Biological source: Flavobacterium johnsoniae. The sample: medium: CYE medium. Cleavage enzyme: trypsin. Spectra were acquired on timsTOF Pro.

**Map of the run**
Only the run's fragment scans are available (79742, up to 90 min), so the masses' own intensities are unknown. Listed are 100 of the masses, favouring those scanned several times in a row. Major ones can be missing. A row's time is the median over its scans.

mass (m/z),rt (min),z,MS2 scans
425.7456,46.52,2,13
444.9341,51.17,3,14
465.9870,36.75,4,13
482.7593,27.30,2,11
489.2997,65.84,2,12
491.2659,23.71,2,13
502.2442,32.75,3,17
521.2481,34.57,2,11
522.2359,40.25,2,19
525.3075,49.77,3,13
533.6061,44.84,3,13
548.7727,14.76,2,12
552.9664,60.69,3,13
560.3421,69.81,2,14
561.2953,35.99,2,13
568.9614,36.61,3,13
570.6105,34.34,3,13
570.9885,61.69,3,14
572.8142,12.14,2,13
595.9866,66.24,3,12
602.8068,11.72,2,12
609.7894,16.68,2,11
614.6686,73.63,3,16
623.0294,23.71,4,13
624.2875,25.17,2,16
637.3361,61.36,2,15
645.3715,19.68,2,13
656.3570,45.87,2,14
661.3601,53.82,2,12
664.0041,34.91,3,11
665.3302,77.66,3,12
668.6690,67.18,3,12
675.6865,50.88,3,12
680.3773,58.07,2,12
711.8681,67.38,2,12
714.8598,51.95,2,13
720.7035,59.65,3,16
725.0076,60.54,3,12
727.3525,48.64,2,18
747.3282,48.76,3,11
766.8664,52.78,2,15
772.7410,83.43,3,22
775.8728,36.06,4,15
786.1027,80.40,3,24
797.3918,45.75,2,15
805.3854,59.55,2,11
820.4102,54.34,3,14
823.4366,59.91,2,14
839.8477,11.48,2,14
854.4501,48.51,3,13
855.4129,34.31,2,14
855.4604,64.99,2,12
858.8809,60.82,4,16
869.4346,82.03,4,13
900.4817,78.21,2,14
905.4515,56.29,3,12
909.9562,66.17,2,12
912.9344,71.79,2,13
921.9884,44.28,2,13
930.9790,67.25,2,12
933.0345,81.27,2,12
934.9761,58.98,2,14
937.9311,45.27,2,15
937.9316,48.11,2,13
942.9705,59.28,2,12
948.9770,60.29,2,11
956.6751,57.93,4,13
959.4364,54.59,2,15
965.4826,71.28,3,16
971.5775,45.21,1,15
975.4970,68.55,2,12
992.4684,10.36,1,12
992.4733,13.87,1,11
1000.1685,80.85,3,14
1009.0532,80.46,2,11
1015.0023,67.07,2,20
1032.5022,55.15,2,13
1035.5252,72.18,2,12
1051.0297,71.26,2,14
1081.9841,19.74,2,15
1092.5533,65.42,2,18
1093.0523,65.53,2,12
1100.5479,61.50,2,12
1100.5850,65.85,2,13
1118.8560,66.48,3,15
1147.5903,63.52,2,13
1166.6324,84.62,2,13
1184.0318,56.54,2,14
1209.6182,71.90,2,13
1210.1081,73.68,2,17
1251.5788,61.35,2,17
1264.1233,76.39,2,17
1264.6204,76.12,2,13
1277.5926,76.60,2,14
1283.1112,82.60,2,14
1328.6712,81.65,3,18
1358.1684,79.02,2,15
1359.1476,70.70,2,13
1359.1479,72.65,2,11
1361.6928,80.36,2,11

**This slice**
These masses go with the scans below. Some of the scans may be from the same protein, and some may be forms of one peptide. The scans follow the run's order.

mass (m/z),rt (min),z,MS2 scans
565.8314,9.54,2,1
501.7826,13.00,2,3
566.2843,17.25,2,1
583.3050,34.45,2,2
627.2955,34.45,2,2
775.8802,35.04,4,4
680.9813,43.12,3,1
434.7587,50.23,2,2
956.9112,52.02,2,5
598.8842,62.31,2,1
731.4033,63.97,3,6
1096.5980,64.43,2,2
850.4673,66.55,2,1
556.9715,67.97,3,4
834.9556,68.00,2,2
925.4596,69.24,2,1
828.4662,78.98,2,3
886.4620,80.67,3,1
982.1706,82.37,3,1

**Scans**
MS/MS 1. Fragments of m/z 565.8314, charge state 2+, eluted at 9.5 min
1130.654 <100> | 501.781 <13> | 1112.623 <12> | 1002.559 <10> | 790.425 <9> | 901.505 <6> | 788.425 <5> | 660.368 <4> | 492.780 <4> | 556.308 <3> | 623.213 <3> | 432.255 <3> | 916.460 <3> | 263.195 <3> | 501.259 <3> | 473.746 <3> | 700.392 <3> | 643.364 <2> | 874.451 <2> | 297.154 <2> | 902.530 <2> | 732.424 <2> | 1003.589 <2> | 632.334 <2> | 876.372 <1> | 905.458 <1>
Possible identities:
1. KTLGAIDREK	0.99
Protein: 3-ketoacyl-CoA thiolase (Fjoh_3321, A5FEN3)
What each peak is:
ion	m/z
y3 +REK	432.255
y5 +ID	660.368
y7 +GA	788.425
y8 +L	901.505
y9 +T	1002.559
y9++	501.781
b9++	492.780
prec	1130.654

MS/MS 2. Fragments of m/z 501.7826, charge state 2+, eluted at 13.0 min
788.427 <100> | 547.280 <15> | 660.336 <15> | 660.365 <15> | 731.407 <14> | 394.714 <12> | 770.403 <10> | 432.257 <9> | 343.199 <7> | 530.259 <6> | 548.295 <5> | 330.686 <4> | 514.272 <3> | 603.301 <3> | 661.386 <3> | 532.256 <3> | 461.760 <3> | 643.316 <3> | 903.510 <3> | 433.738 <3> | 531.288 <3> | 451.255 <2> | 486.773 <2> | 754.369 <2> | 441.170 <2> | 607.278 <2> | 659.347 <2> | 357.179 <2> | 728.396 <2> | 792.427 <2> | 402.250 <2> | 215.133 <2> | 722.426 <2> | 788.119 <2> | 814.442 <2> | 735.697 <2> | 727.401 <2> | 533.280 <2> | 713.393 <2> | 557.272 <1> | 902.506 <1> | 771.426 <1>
Relative to scan 1, this peptide measures about 128.10 Da lighter. The peaks in common include that scan's y3, y5 and y7.
Possible identities:
1. TLGAIDREK	0.99
Protein: 3-ketoacyl-CoA thiolase (Fjoh_3321, A5FEN3)
What each peak is:
ion	m/z
y3 +REK	432.257
y4 +D	547.280
y5 +I	660.365
y5++	330.686
y6 +A	731.407
y7 +G	788.427
y7++	394.714
y8++ +L	451.255
b4	343.199
b7 +IDR	727.401
y4-NH3	530.259
y6-H2O	713.393
y7-H2O	770.403

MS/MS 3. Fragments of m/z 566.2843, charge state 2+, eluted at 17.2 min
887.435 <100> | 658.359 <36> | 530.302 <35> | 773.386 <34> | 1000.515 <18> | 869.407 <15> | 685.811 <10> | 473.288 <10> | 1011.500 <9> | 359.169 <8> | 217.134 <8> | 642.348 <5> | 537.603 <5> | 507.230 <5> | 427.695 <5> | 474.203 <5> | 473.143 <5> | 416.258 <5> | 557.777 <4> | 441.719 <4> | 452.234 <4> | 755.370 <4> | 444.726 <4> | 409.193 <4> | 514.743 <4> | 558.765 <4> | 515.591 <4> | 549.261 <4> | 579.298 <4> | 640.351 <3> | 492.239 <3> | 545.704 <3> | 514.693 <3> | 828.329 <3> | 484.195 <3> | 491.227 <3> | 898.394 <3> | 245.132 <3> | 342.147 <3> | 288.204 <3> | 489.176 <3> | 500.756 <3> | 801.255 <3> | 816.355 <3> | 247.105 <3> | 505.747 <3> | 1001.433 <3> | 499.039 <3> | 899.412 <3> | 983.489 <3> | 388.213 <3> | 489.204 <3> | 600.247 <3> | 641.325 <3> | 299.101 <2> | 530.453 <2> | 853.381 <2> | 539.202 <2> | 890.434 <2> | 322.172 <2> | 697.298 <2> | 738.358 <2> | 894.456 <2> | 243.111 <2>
Possible identities:
1. MINDQGGQIR	0.99
Protein: starch synthase (SAMN05444388_10816, A0A1M5R6K8)
What each peak is:
ion	m/z
y2 +IR	288.204
y3 +Q	416.258
y4 +G	473.288
y5 +G	530.302
y6 +Q	658.359
y7 +D	773.386
y8 +N	887.435
y9 +I	1000.515
y9++	500.756
b2 +MI	245.132
b3 +N	359.169
b4 +D	474.203
y6-NH3	641.325
y7-H2O	755.370
y8-H2O	869.407
y9-NH3	983.489
b3-NH3	342.147
a2	217.134
prec-NH3++	557.777

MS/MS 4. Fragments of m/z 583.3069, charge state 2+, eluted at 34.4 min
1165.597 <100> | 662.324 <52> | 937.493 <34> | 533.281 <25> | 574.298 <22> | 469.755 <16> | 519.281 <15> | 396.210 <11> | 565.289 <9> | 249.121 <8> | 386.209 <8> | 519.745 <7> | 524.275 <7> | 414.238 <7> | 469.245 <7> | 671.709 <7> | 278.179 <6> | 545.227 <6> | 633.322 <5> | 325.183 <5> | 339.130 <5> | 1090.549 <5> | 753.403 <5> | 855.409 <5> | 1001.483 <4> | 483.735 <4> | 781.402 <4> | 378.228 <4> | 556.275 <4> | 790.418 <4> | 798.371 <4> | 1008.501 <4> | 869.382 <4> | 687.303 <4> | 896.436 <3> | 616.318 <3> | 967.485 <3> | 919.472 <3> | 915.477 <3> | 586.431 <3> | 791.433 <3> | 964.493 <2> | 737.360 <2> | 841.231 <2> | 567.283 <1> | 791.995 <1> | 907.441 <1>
Possible identities:
1. EVFKEFNPR	0.99
Protein: Polyphosphate kinase-2-related domain-containing protein (Fjoh_5030, A5F9T8)
What each peak is:
ion	m/z
y3 +NPR	386.209
y4 +F	533.281
y5 +E	662.324
y6 +K	790.418
y7 +F	937.493
y7++	469.245
b5	633.322
y7-H2O	919.472
prec-H2O++	574.298
prec	1165.597

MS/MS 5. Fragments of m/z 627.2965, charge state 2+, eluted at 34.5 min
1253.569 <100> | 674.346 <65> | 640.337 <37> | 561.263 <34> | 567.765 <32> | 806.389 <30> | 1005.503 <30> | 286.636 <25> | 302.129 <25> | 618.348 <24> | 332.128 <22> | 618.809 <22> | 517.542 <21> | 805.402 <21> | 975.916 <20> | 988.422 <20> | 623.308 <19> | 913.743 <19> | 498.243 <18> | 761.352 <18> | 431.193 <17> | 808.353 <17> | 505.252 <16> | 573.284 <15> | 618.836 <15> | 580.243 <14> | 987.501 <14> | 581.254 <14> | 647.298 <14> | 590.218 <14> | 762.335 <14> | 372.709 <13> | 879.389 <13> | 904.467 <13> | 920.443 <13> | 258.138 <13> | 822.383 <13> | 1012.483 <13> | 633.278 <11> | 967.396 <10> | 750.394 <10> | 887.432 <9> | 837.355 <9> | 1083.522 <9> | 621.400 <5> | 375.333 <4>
Possible identities:
1. TM[+15.9949]TVMLGENNK	0.99
Protein: Biopolymer transporter ExbD (Fjoh_0491, A5FMP2)
What each peak is:
ion	m/z
y5	561.263
y6 +L	674.346
y7 +M	805.402
y8 +V	904.467
y9 +T	1005.503
b5	580.243
b8 +LGE	879.389
y8-NH3	887.432
y9-H2O	987.501
y10-H2O++	567.765
b3-H2O	332.128
b4-H2O	431.193

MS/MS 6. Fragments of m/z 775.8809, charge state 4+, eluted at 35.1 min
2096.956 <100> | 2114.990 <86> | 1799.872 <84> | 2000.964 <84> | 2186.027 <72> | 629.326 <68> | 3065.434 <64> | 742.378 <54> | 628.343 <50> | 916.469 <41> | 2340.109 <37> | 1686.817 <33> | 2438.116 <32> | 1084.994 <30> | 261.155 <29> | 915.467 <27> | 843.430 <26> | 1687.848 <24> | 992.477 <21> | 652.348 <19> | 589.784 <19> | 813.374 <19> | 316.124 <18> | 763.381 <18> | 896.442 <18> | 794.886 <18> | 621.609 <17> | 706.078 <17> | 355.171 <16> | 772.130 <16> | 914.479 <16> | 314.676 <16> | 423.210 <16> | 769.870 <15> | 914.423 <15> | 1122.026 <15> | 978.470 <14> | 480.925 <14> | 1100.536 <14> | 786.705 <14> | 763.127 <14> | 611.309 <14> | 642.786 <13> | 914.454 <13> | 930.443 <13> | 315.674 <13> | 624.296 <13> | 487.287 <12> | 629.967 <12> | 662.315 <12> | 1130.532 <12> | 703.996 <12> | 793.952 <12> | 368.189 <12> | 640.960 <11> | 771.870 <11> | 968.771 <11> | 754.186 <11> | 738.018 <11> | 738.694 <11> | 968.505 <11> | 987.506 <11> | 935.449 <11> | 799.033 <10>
Possible identities: none found
Seems to contain ions of: TTAQIHTNYRDGLDVNSNNAATNPNGVNK [z=4] - y2 261.155, y6 628.343, y8 843.430, b16 1799.872, b19 2114.990, b20 2186.027

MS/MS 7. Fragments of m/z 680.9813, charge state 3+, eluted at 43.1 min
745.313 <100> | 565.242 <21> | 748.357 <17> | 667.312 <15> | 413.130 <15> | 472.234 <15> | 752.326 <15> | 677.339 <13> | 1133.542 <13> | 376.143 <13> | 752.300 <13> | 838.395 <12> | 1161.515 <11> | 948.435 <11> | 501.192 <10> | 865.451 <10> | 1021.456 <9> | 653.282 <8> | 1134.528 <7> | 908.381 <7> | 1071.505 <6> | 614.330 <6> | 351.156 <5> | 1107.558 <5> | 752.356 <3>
Possible identities:
1. KATFADEEGALYPDNDER	0.60
Protein: starch synthase (SAMN05444388_10816, A0A1M5R6K8), if the peptide is right
What each peak is:
ion	m/z
y6	745.313
y7 +Y	908.381
y8 +L	1021.456
b11	1133.542

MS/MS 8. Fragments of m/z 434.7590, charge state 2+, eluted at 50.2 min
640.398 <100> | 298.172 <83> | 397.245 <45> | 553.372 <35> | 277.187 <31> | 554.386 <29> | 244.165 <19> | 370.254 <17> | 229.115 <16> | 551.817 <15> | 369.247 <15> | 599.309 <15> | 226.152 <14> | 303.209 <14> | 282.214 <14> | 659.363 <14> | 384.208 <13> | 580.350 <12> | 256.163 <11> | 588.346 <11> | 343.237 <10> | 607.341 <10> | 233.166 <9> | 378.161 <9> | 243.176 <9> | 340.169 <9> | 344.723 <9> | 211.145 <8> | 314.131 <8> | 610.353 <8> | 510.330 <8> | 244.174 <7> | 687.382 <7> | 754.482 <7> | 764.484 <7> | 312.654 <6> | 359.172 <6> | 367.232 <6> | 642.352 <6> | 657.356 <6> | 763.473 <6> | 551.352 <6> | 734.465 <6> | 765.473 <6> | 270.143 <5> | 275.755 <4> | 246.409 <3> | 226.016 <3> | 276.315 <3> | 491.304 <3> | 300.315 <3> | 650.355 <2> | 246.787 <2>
Possible identities:
1. DLSPLVPK	0.95
Protein: 3-ketoacyl-CoA thiolase (Fjoh_3321, A5FEN3)
What each peak is:
ion	m/z
y2 +PK	244.165
y3 +V	343.237
y5 +PL	553.372
y5++	277.187
y6 +S	640.398
b2 +DL	229.115
y2-H2O	226.152
b6-H2O	607.341
int(LSP)	298.172
int(SPLV)	397.245

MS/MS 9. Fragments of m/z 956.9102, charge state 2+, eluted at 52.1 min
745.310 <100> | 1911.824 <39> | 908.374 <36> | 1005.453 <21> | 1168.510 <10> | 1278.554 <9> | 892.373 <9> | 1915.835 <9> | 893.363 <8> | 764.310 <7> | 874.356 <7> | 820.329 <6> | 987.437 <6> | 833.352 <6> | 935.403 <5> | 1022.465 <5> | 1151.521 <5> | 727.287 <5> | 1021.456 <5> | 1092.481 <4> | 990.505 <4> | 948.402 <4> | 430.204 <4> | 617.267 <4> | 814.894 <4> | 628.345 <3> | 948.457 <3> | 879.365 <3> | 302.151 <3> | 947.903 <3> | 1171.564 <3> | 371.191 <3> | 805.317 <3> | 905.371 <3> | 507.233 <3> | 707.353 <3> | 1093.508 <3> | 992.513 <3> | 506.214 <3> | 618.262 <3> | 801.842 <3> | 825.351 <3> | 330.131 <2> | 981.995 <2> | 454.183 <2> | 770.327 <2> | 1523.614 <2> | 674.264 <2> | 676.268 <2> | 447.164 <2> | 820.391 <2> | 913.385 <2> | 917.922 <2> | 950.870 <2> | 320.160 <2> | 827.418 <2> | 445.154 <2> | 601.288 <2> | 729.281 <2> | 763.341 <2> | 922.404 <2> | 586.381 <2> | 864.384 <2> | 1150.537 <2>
Possible identities:
1. ATFADEEGALYPDNDER	0.90
Protein: starch synthase (SAMN05444388_10816, A0A1M5R6K8)
What each peak is:
ion	m/z
y6	745.310
y7 +Y	908.374
y8 +L	1021.456
y11 +EGA	1278.554
b3 +ATF	320.160
b7	764.310
b9 +GA	892.373
b10 +L	1005.453
b11 +Y	1168.510
b3-H2O	302.151
b9-H2O	874.356
b10-H2O	987.437
prec-H2O++	947.903
prec-NH3++	948.402
int(EGAL)	371.191
int(ADEE)	445.154
y8 isotope	1022.465

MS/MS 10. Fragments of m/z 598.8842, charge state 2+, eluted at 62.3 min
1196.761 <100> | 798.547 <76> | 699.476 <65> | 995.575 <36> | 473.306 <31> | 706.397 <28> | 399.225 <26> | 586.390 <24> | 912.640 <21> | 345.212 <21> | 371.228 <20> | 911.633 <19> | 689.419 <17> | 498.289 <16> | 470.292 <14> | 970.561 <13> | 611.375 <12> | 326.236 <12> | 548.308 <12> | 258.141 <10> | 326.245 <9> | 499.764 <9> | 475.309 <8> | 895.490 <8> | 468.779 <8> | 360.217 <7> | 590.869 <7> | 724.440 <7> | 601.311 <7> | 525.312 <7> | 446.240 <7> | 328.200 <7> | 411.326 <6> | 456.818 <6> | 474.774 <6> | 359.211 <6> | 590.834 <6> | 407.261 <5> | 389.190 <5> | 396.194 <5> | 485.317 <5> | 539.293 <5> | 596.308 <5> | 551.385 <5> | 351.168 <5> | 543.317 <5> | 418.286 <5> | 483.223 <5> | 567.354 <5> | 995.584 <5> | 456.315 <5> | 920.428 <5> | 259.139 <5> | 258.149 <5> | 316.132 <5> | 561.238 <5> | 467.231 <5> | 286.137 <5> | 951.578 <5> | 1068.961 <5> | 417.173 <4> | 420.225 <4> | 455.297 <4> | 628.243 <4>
Possible identities:
1. N[+0.9840]GIIVIIKPTK	0.95
Protein: Biopolymer transporter ExbD (Fjoh_0491, A5FMP2)
What each peak is:
ion	m/z
y3 +PTK	345.212
y4 +K	473.306
y5 +I	586.390
y6 +I	699.476
y7 +V	798.547
y8 +I	911.633
y8++	456.315
b3 +N[+0.9840]GI	286.137
b4 +I	399.225
b5 +V	498.289
b6 +I	611.375
b9++ +IKP	475.309
y4-H2O	455.297
a3	258.149
a4	371.228
prec	1196.761
int(IIV)	326.245
y8 isotope	912.640

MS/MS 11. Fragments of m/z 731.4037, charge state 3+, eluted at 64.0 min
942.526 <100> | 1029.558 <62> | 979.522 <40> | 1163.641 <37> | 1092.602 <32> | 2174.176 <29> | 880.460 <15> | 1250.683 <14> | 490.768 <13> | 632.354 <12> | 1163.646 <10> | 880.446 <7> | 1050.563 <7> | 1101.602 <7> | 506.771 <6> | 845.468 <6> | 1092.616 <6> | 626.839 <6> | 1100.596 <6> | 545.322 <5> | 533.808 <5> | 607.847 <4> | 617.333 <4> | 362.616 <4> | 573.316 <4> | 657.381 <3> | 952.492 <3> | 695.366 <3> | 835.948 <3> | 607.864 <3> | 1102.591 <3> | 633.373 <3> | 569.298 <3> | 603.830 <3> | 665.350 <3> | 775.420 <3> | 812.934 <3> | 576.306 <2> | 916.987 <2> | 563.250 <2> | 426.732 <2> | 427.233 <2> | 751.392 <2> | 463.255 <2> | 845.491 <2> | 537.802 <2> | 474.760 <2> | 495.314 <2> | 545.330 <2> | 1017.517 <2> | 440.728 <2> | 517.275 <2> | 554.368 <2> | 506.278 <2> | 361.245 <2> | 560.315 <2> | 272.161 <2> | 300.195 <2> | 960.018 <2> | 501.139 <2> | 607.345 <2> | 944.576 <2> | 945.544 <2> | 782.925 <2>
Possible identities:
1. ASILHSDGVVIASPNVSPSLTK	0.99
Protein: starch synthase (SAMN05444388_10816, A0A1M5R6K8)
What each peak is:
ion	m/z
y3 +LTK	361.245
y5 +PS	545.330
y6 +S	632.354
y8 +NV	845.468
y9 +P	942.526
y10 +S	1029.558
y11 +A	1100.596
y12++ +I	607.345
y17++	835.948
b3 +ASI	272.161
b9	880.446
b9++	440.728
b10 +V	979.522
b11 +I	1092.602
b12 +A	1163.641
b13 +S	1250.683
y9-NH3++	463.255
y10-H2O++	506.278
y10-NH3++	506.771
b11-H2O++	537.802
b12-H2O++	573.316
b14-H2O++	665.350
y11 isotope	1101.602

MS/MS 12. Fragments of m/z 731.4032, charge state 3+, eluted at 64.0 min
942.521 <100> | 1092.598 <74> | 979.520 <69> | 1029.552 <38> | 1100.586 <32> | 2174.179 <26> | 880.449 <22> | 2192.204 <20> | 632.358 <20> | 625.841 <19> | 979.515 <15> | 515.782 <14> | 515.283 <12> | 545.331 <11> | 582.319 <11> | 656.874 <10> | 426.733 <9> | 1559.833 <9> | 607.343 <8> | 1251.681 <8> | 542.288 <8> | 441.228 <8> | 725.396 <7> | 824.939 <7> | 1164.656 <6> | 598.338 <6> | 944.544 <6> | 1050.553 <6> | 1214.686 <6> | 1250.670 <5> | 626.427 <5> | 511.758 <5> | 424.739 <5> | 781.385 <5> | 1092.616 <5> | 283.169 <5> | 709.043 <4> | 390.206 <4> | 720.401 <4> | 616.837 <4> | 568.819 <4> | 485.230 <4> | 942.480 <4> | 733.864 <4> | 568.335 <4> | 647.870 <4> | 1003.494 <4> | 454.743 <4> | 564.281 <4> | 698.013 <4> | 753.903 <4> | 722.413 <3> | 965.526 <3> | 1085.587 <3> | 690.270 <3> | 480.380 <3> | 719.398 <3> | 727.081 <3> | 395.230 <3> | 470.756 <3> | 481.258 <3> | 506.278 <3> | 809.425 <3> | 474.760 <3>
Same precursor as scan 11 and at about the same time. Shared peaks include scan 11's b11, b13, y5, y6, y9, y10, y11 and y12++.
Possible identities:
1. ASILHSDGVVIASPNVSPSLTK	0.90
Protein: starch synthase (SAMN05444388_10816, A0A1M5R6K8)
What each peak is:
ion	m/z
y5	545.331
y6 +S	632.358
y9 +PNV	942.521
y10 +S	1029.552
y10++	515.283
y11 +A	1100.586
y12++ +I	607.343
y13++ +V	656.874
b8	781.385
b9 +V	880.449
b10 +V	979.520
b11 +I	1092.598
b12++ +A	582.319
b13 +S	1250.670
b13++	625.841
y10-H2O++	506.278
y11-NH3++	542.288
y12-H2O++	598.338
y13-H2O++	647.870
b10-H2O++	481.258
b13-H2O++	616.837
prec-H2O+++	725.396
y10++ isotope	515.782

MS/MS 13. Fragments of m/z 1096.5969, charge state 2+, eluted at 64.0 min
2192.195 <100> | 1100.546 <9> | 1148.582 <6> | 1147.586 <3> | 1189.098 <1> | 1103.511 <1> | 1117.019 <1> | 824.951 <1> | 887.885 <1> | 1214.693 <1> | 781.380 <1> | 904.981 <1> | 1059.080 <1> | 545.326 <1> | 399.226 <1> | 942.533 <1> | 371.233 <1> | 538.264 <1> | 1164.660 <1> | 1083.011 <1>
Same neutral mass as scan 12, in a different charge state and at about the same time. The peaks in common include that scan's b8, y5 and y9.
Possible identities:
1. ASILHSDGVVIASPNVSPSLTK	0.60
Protein: starch synthase (SAMN05444388_10816, A0A1M5R6K8), if the peptide is right
What each peak is:
ion	m/z
y5	545.326
y9	942.533
b8	781.380
prec	2192.195

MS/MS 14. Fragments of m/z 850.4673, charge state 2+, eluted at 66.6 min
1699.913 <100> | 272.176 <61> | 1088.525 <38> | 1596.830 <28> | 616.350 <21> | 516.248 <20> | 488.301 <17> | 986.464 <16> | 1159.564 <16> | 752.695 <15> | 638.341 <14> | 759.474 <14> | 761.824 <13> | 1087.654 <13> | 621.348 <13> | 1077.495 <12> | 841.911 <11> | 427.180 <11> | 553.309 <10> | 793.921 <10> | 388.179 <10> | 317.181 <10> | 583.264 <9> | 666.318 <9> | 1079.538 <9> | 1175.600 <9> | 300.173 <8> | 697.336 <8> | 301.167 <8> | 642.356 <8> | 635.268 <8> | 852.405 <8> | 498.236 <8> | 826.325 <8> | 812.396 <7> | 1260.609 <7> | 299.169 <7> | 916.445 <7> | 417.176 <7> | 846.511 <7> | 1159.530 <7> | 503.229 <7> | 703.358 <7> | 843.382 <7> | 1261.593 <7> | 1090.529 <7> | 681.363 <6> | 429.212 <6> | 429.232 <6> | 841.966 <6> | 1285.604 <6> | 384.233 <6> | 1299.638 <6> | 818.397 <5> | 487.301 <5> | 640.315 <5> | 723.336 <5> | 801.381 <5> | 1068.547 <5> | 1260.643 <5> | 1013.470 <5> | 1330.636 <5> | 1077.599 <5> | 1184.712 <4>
Possible identities:
1. IWESPELSAELGLKK	0.90
Protein: 3-ketoacyl-CoA thiolase (Fjoh_3321, A5FEN3)
What each peak is:
ion	m/z
y10	1087.654
y11 +P	1184.712
y14++ +WES	793.921
b2 +IW	300.173
b3 +E	429.212
b4 +S	516.248
b4-H2O	498.236
a2	272.176
prec-NH3++	841.966

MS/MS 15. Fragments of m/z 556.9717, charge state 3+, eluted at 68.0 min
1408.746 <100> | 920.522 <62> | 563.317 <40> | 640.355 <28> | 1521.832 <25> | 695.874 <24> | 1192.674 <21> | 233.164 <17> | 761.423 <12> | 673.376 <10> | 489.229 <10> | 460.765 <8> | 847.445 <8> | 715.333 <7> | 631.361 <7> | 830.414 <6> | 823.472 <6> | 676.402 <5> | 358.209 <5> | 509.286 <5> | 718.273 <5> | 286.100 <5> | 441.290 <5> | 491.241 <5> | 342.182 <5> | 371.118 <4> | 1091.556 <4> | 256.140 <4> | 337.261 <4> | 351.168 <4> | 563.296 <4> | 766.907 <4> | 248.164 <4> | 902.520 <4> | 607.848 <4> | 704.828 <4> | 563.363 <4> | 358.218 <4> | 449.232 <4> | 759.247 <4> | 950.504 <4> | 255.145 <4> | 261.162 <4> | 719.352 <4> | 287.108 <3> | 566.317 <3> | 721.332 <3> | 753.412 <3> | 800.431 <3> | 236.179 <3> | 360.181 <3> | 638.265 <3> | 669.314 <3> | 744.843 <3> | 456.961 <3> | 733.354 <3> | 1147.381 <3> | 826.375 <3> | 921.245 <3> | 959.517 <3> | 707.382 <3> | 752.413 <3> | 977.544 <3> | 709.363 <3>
Possible identities:
1. FIESSGKPFLPFATK	0.99
Protein: starch synthase (SAMN05444388_10816, A0A1M5R6K8)
What each peak is:
ion	m/z
y2 +TK	248.164
y5 +PFA	563.317
y6 +L	676.402
y7 +F	823.472
y8 +P	920.522
y8++	460.765
y11 +SGK	1192.674
y12++ +S	640.355
y13 +E	1408.746
y14 +I	1521.832
y14++	761.423
b2 +FI	261.162
y8-H2O	902.520
y13-H2O++	695.874
y14-H2O++	752.413
a2	233.164
int(PFLPFA)	673.376

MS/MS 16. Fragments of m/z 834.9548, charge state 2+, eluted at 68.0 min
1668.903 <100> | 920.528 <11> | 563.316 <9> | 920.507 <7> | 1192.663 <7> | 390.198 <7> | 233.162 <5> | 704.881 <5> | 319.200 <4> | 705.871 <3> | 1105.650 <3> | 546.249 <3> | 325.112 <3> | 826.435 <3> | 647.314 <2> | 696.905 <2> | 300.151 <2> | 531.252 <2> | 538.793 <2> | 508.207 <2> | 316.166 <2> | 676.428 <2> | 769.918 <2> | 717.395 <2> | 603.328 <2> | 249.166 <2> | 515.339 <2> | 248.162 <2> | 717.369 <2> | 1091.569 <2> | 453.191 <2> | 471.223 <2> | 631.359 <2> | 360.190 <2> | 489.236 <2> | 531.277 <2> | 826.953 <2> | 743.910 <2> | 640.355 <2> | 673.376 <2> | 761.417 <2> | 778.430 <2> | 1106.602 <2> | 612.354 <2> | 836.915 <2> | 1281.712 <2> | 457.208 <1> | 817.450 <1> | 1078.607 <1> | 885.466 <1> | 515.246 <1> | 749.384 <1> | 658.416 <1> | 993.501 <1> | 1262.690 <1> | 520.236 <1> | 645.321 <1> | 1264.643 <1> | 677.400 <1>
Same neutral mass as scan 15, in a different charge state and at about the same time. The peaks in common include that scan's y2, y5, y8, y11, y12++ and y14++.
Possible identities:
1. FIESSGKPFLPFATK	0.99
Protein: starch synthase (SAMN05444388_10816, A0A1M5R6K8)
What each peak is:
ion	m/z
y2 +TK	248.162
y3 +A	319.200
y5 +PF	563.316
y8 +PFL	920.528
y10 +GK	1105.650
y11 +S	1192.663
y12++ +S	640.355
y13++ +E	704.881
y14++ +I	761.417
b3 +FIE	390.198
b7	749.384
b9 +PF	993.501
b10 +L	1106.602
y12-NH3	1262.690
y12-H2O++	631.359
b5-H2O	546.249
a2	233.162
prec-NH3++	826.435
prec	1668.903
int(PFA)	316.166
int(SSGK)	360.190
int(PFLPFA)	673.376

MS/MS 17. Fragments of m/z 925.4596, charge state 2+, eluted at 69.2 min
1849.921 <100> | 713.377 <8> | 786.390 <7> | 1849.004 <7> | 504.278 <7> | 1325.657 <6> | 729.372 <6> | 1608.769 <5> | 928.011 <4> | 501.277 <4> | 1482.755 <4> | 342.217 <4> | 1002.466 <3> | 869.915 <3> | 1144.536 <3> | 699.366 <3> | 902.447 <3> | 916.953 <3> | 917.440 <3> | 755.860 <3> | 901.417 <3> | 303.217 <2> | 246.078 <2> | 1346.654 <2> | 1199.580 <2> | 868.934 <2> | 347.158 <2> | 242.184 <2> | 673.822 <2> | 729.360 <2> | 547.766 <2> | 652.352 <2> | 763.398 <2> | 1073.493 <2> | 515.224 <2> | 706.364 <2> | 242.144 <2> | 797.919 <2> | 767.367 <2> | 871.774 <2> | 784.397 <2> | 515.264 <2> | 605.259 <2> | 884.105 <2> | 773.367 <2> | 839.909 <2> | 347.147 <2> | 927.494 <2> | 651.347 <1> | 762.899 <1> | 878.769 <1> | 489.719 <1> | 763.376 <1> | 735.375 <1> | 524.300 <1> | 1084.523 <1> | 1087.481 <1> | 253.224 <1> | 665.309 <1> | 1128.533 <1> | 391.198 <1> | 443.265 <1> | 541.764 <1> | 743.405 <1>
Possible identities:
1. IQVYFIDNDEYFKR	0.90
Protein: starch synthase (SAMN05444388_10816, A0A1M5R6K8)
What each peak is:
ion	m/z
y2 +KR	303.217
y9	1199.580
y10 +F	1346.654
y10++	673.822
y12 +VY	1608.769
y13++ +Q	868.934
b4	504.278
b5 +F	651.347
y10-NH3++	665.309
prec-NH3++	916.953
prec	1849.921

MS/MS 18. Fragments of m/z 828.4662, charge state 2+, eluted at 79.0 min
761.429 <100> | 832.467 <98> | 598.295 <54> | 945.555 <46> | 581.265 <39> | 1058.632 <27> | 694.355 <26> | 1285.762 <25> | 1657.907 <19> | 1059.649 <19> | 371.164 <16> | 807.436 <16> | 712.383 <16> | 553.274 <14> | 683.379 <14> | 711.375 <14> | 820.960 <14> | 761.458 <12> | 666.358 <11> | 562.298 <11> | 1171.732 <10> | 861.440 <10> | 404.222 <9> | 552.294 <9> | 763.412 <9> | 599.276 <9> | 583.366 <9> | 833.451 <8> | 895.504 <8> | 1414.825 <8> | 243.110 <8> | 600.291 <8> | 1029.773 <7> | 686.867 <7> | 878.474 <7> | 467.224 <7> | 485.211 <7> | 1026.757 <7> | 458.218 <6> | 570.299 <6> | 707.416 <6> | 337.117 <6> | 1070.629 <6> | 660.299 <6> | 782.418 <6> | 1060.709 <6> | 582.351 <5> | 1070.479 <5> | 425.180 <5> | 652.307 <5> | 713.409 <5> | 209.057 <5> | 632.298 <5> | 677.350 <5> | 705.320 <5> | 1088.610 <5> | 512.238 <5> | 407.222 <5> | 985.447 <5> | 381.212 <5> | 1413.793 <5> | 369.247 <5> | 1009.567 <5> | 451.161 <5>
Possible identities:
1. NQQNLLLAPLFAASR	0.99
Protein: 3-ketoacyl-CoA thiolase (Fjoh_3321, A5FEN3)
What each peak is:
ion	m/z
y4	404.222
y7 +PLF	761.429
y7++	381.212
y8 +A	832.467
y9 +L	945.555
y10 +L	1058.632
y11 +L	1171.732
y12 +N	1285.762
y13++ +Q	707.416
b2 +NQ	243.110
b3 +Q	371.164
b4 +N	485.211
b5 +L	598.295
b6 +L	711.375
b8 +LA	895.504
b5-NH3	581.265
b6-NH3	694.355
b7-NH3	807.436
b8-NH3	878.474
b10-NH3	1088.610
a5	570.299
a6	683.379

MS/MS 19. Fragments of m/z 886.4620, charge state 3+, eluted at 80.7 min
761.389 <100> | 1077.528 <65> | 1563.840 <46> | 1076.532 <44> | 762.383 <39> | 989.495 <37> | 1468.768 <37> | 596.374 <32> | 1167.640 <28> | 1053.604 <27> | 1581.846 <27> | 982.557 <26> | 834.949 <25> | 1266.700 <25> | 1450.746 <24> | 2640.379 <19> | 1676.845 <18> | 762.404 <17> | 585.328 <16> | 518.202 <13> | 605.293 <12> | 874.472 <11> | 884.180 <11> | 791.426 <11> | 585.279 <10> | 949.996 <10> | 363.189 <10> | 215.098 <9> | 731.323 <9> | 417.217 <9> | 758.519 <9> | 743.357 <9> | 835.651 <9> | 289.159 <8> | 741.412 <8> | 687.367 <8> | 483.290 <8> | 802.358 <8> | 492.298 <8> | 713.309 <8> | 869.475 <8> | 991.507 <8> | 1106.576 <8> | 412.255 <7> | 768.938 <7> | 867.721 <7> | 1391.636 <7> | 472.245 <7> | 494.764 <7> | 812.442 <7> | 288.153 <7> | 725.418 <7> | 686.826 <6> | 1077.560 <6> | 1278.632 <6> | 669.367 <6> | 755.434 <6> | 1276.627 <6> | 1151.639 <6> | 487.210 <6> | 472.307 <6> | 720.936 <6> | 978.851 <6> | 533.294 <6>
Possible identities:
1. IALGQIESGIAGGVDSISDIPMAVSEK	0.99
Protein: 3-ketoacyl-CoA thiolase (Fjoh_3321, A5FEN3)
What each peak is:
ion	m/z
y3 +SEK	363.189
y5 +AV	533.294
y7 +PM	761.389
y8 +I	874.472
y9 +D	989.495
y10 +S	1076.532
y12 +SI	1276.627
b5	483.290
b6 +I	596.374
b7 +E	725.418
b8 +S	812.442
b9 +G	869.475
b10 +I	982.557
b11 +A	1053.604
b13 +GG	1167.640
b14 +V	1266.700
b16 +DS	1468.768
b17 +I	1581.846
b16-H2O	1450.746
b17-H2O	1563.840
int(LGQI)	412.255

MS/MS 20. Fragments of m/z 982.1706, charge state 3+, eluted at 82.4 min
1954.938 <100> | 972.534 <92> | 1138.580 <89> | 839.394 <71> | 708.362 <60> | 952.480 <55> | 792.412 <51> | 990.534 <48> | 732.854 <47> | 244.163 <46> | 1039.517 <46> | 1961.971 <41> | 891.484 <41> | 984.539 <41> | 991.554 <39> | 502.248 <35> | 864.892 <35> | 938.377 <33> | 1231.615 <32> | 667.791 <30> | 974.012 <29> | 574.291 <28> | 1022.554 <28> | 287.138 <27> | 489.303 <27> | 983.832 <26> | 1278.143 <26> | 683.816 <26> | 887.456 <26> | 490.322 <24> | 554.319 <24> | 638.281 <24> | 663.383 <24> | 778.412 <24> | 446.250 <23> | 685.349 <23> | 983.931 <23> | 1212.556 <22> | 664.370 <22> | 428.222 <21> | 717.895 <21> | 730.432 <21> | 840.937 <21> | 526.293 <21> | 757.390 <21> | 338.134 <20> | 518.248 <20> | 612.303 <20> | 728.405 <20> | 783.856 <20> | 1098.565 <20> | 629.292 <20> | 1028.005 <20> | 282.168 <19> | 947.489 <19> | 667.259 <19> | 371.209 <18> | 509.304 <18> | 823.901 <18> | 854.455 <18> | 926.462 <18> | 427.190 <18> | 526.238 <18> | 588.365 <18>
Possible identities:
1. ILYVSSEVVPYLAENEVSLMSYDVPK	0.90
Protein: starch synthase (SAMN05444388_10816, A0A1M5R6K8)
What each peak is:
ion	m/z
y2 +PK	244.163
y6	708.362
y7 +M	839.394
y8 +L	952.480
y9 +S	1039.517
y10 +V	1138.580
y17	1954.938
y23++	1278.143
b4	489.303
b6 +SS	663.383
b7 +E	792.412
b8 +V	891.484
b9 +V	990.534
b9-H2O	972.534

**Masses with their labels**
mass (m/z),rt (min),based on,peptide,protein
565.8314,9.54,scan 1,KTLGAIDREK,3-ketoacyl-CoA thiolase (A5FEN3)
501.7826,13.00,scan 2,TLGAIDREK,3-ketoacyl-CoA thiolase (A5FEN3)
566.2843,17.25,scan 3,MINDQGGQIR,starch synthase (A0A1M5R6K8)
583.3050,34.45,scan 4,EVFKEFNPR,Polyphosphate kinase-2-related domain-containing protein (A5F9T8)
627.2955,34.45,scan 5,TM[+15.9949]TVMLGENNK,Biopolymer transporter ExbD (A5FMP2)
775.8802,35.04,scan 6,unlabelled,-
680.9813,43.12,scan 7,KATFADEEGALYPDNDER (uncertain),"starch synthase (A0A1M5R6K8), if the peptide is right"
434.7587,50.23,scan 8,DLSPLVPK,3-ketoacyl-CoA thiolase (A5FEN3)
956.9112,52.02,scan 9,ATFADEEGALYPDNDER,starch synthase (A0A1M5R6K8)
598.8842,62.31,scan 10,N[+0.9840]GIIVIIKPTK,Biopolymer transporter ExbD (A5FMP2)
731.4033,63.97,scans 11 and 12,ASILHSDGVVIASPNVSPSLTK,starch synthase (A0A1M5R6K8)
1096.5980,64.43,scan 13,ASILHSDGVVIASPNVSPSLTK (uncertain),"starch synthase (A0A1M5R6K8), if the peptide is right"
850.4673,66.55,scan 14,IWESPELSAELGLKK,3-ketoacyl-CoA thiolase (A5FEN3)
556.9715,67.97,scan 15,FIESSGKPFLPFATK,starch synthase (A0A1M5R6K8)
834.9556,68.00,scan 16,FIESSGKPFLPFATK,starch synthase (A0A1M5R6K8)
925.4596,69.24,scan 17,IQVYFIDNDEYFKR,starch synthase (A0A1M5R6K8)
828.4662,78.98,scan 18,NQQNLLLAPLFAASR,3-ketoacyl-CoA thiolase (A5FEN3)
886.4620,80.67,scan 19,IALGQIESGIAGGVDSISDIPMAVSEK,3-ketoacyl-CoA thiolase (A5FEN3)
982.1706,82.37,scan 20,ILYVSSEVVPYLAENEVSLMSYDVPK,starch synthase (A0A1M5R6K8)

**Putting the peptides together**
- Scans 1, 2, 8, 14, 18 and 19: 6 peptides of 3-ketoacyl-CoA thiolase (Fjoh_3321, A5FEN3). These scans cover residues 108-134, 162-169, 303-317 and 348-371 of its 426 residues.
- Scans 3, 9, 11, 12, 15, 16, 17 and 20: 6 peptides of starch synthase (SAMN05444388_10816, A0A1M5R6K8). These scans cover residues 6-41, 89-102, 104-120 and 216-252 of its 268 residues. Scans 7 and 13 may belong here too.
- Scans 5 and 10: 2 peptides of Biopolymer transporter ExbD (Fjoh_0491, A5FMP2). These scans cover residues 77-87 and 135-145 of its 184 residues.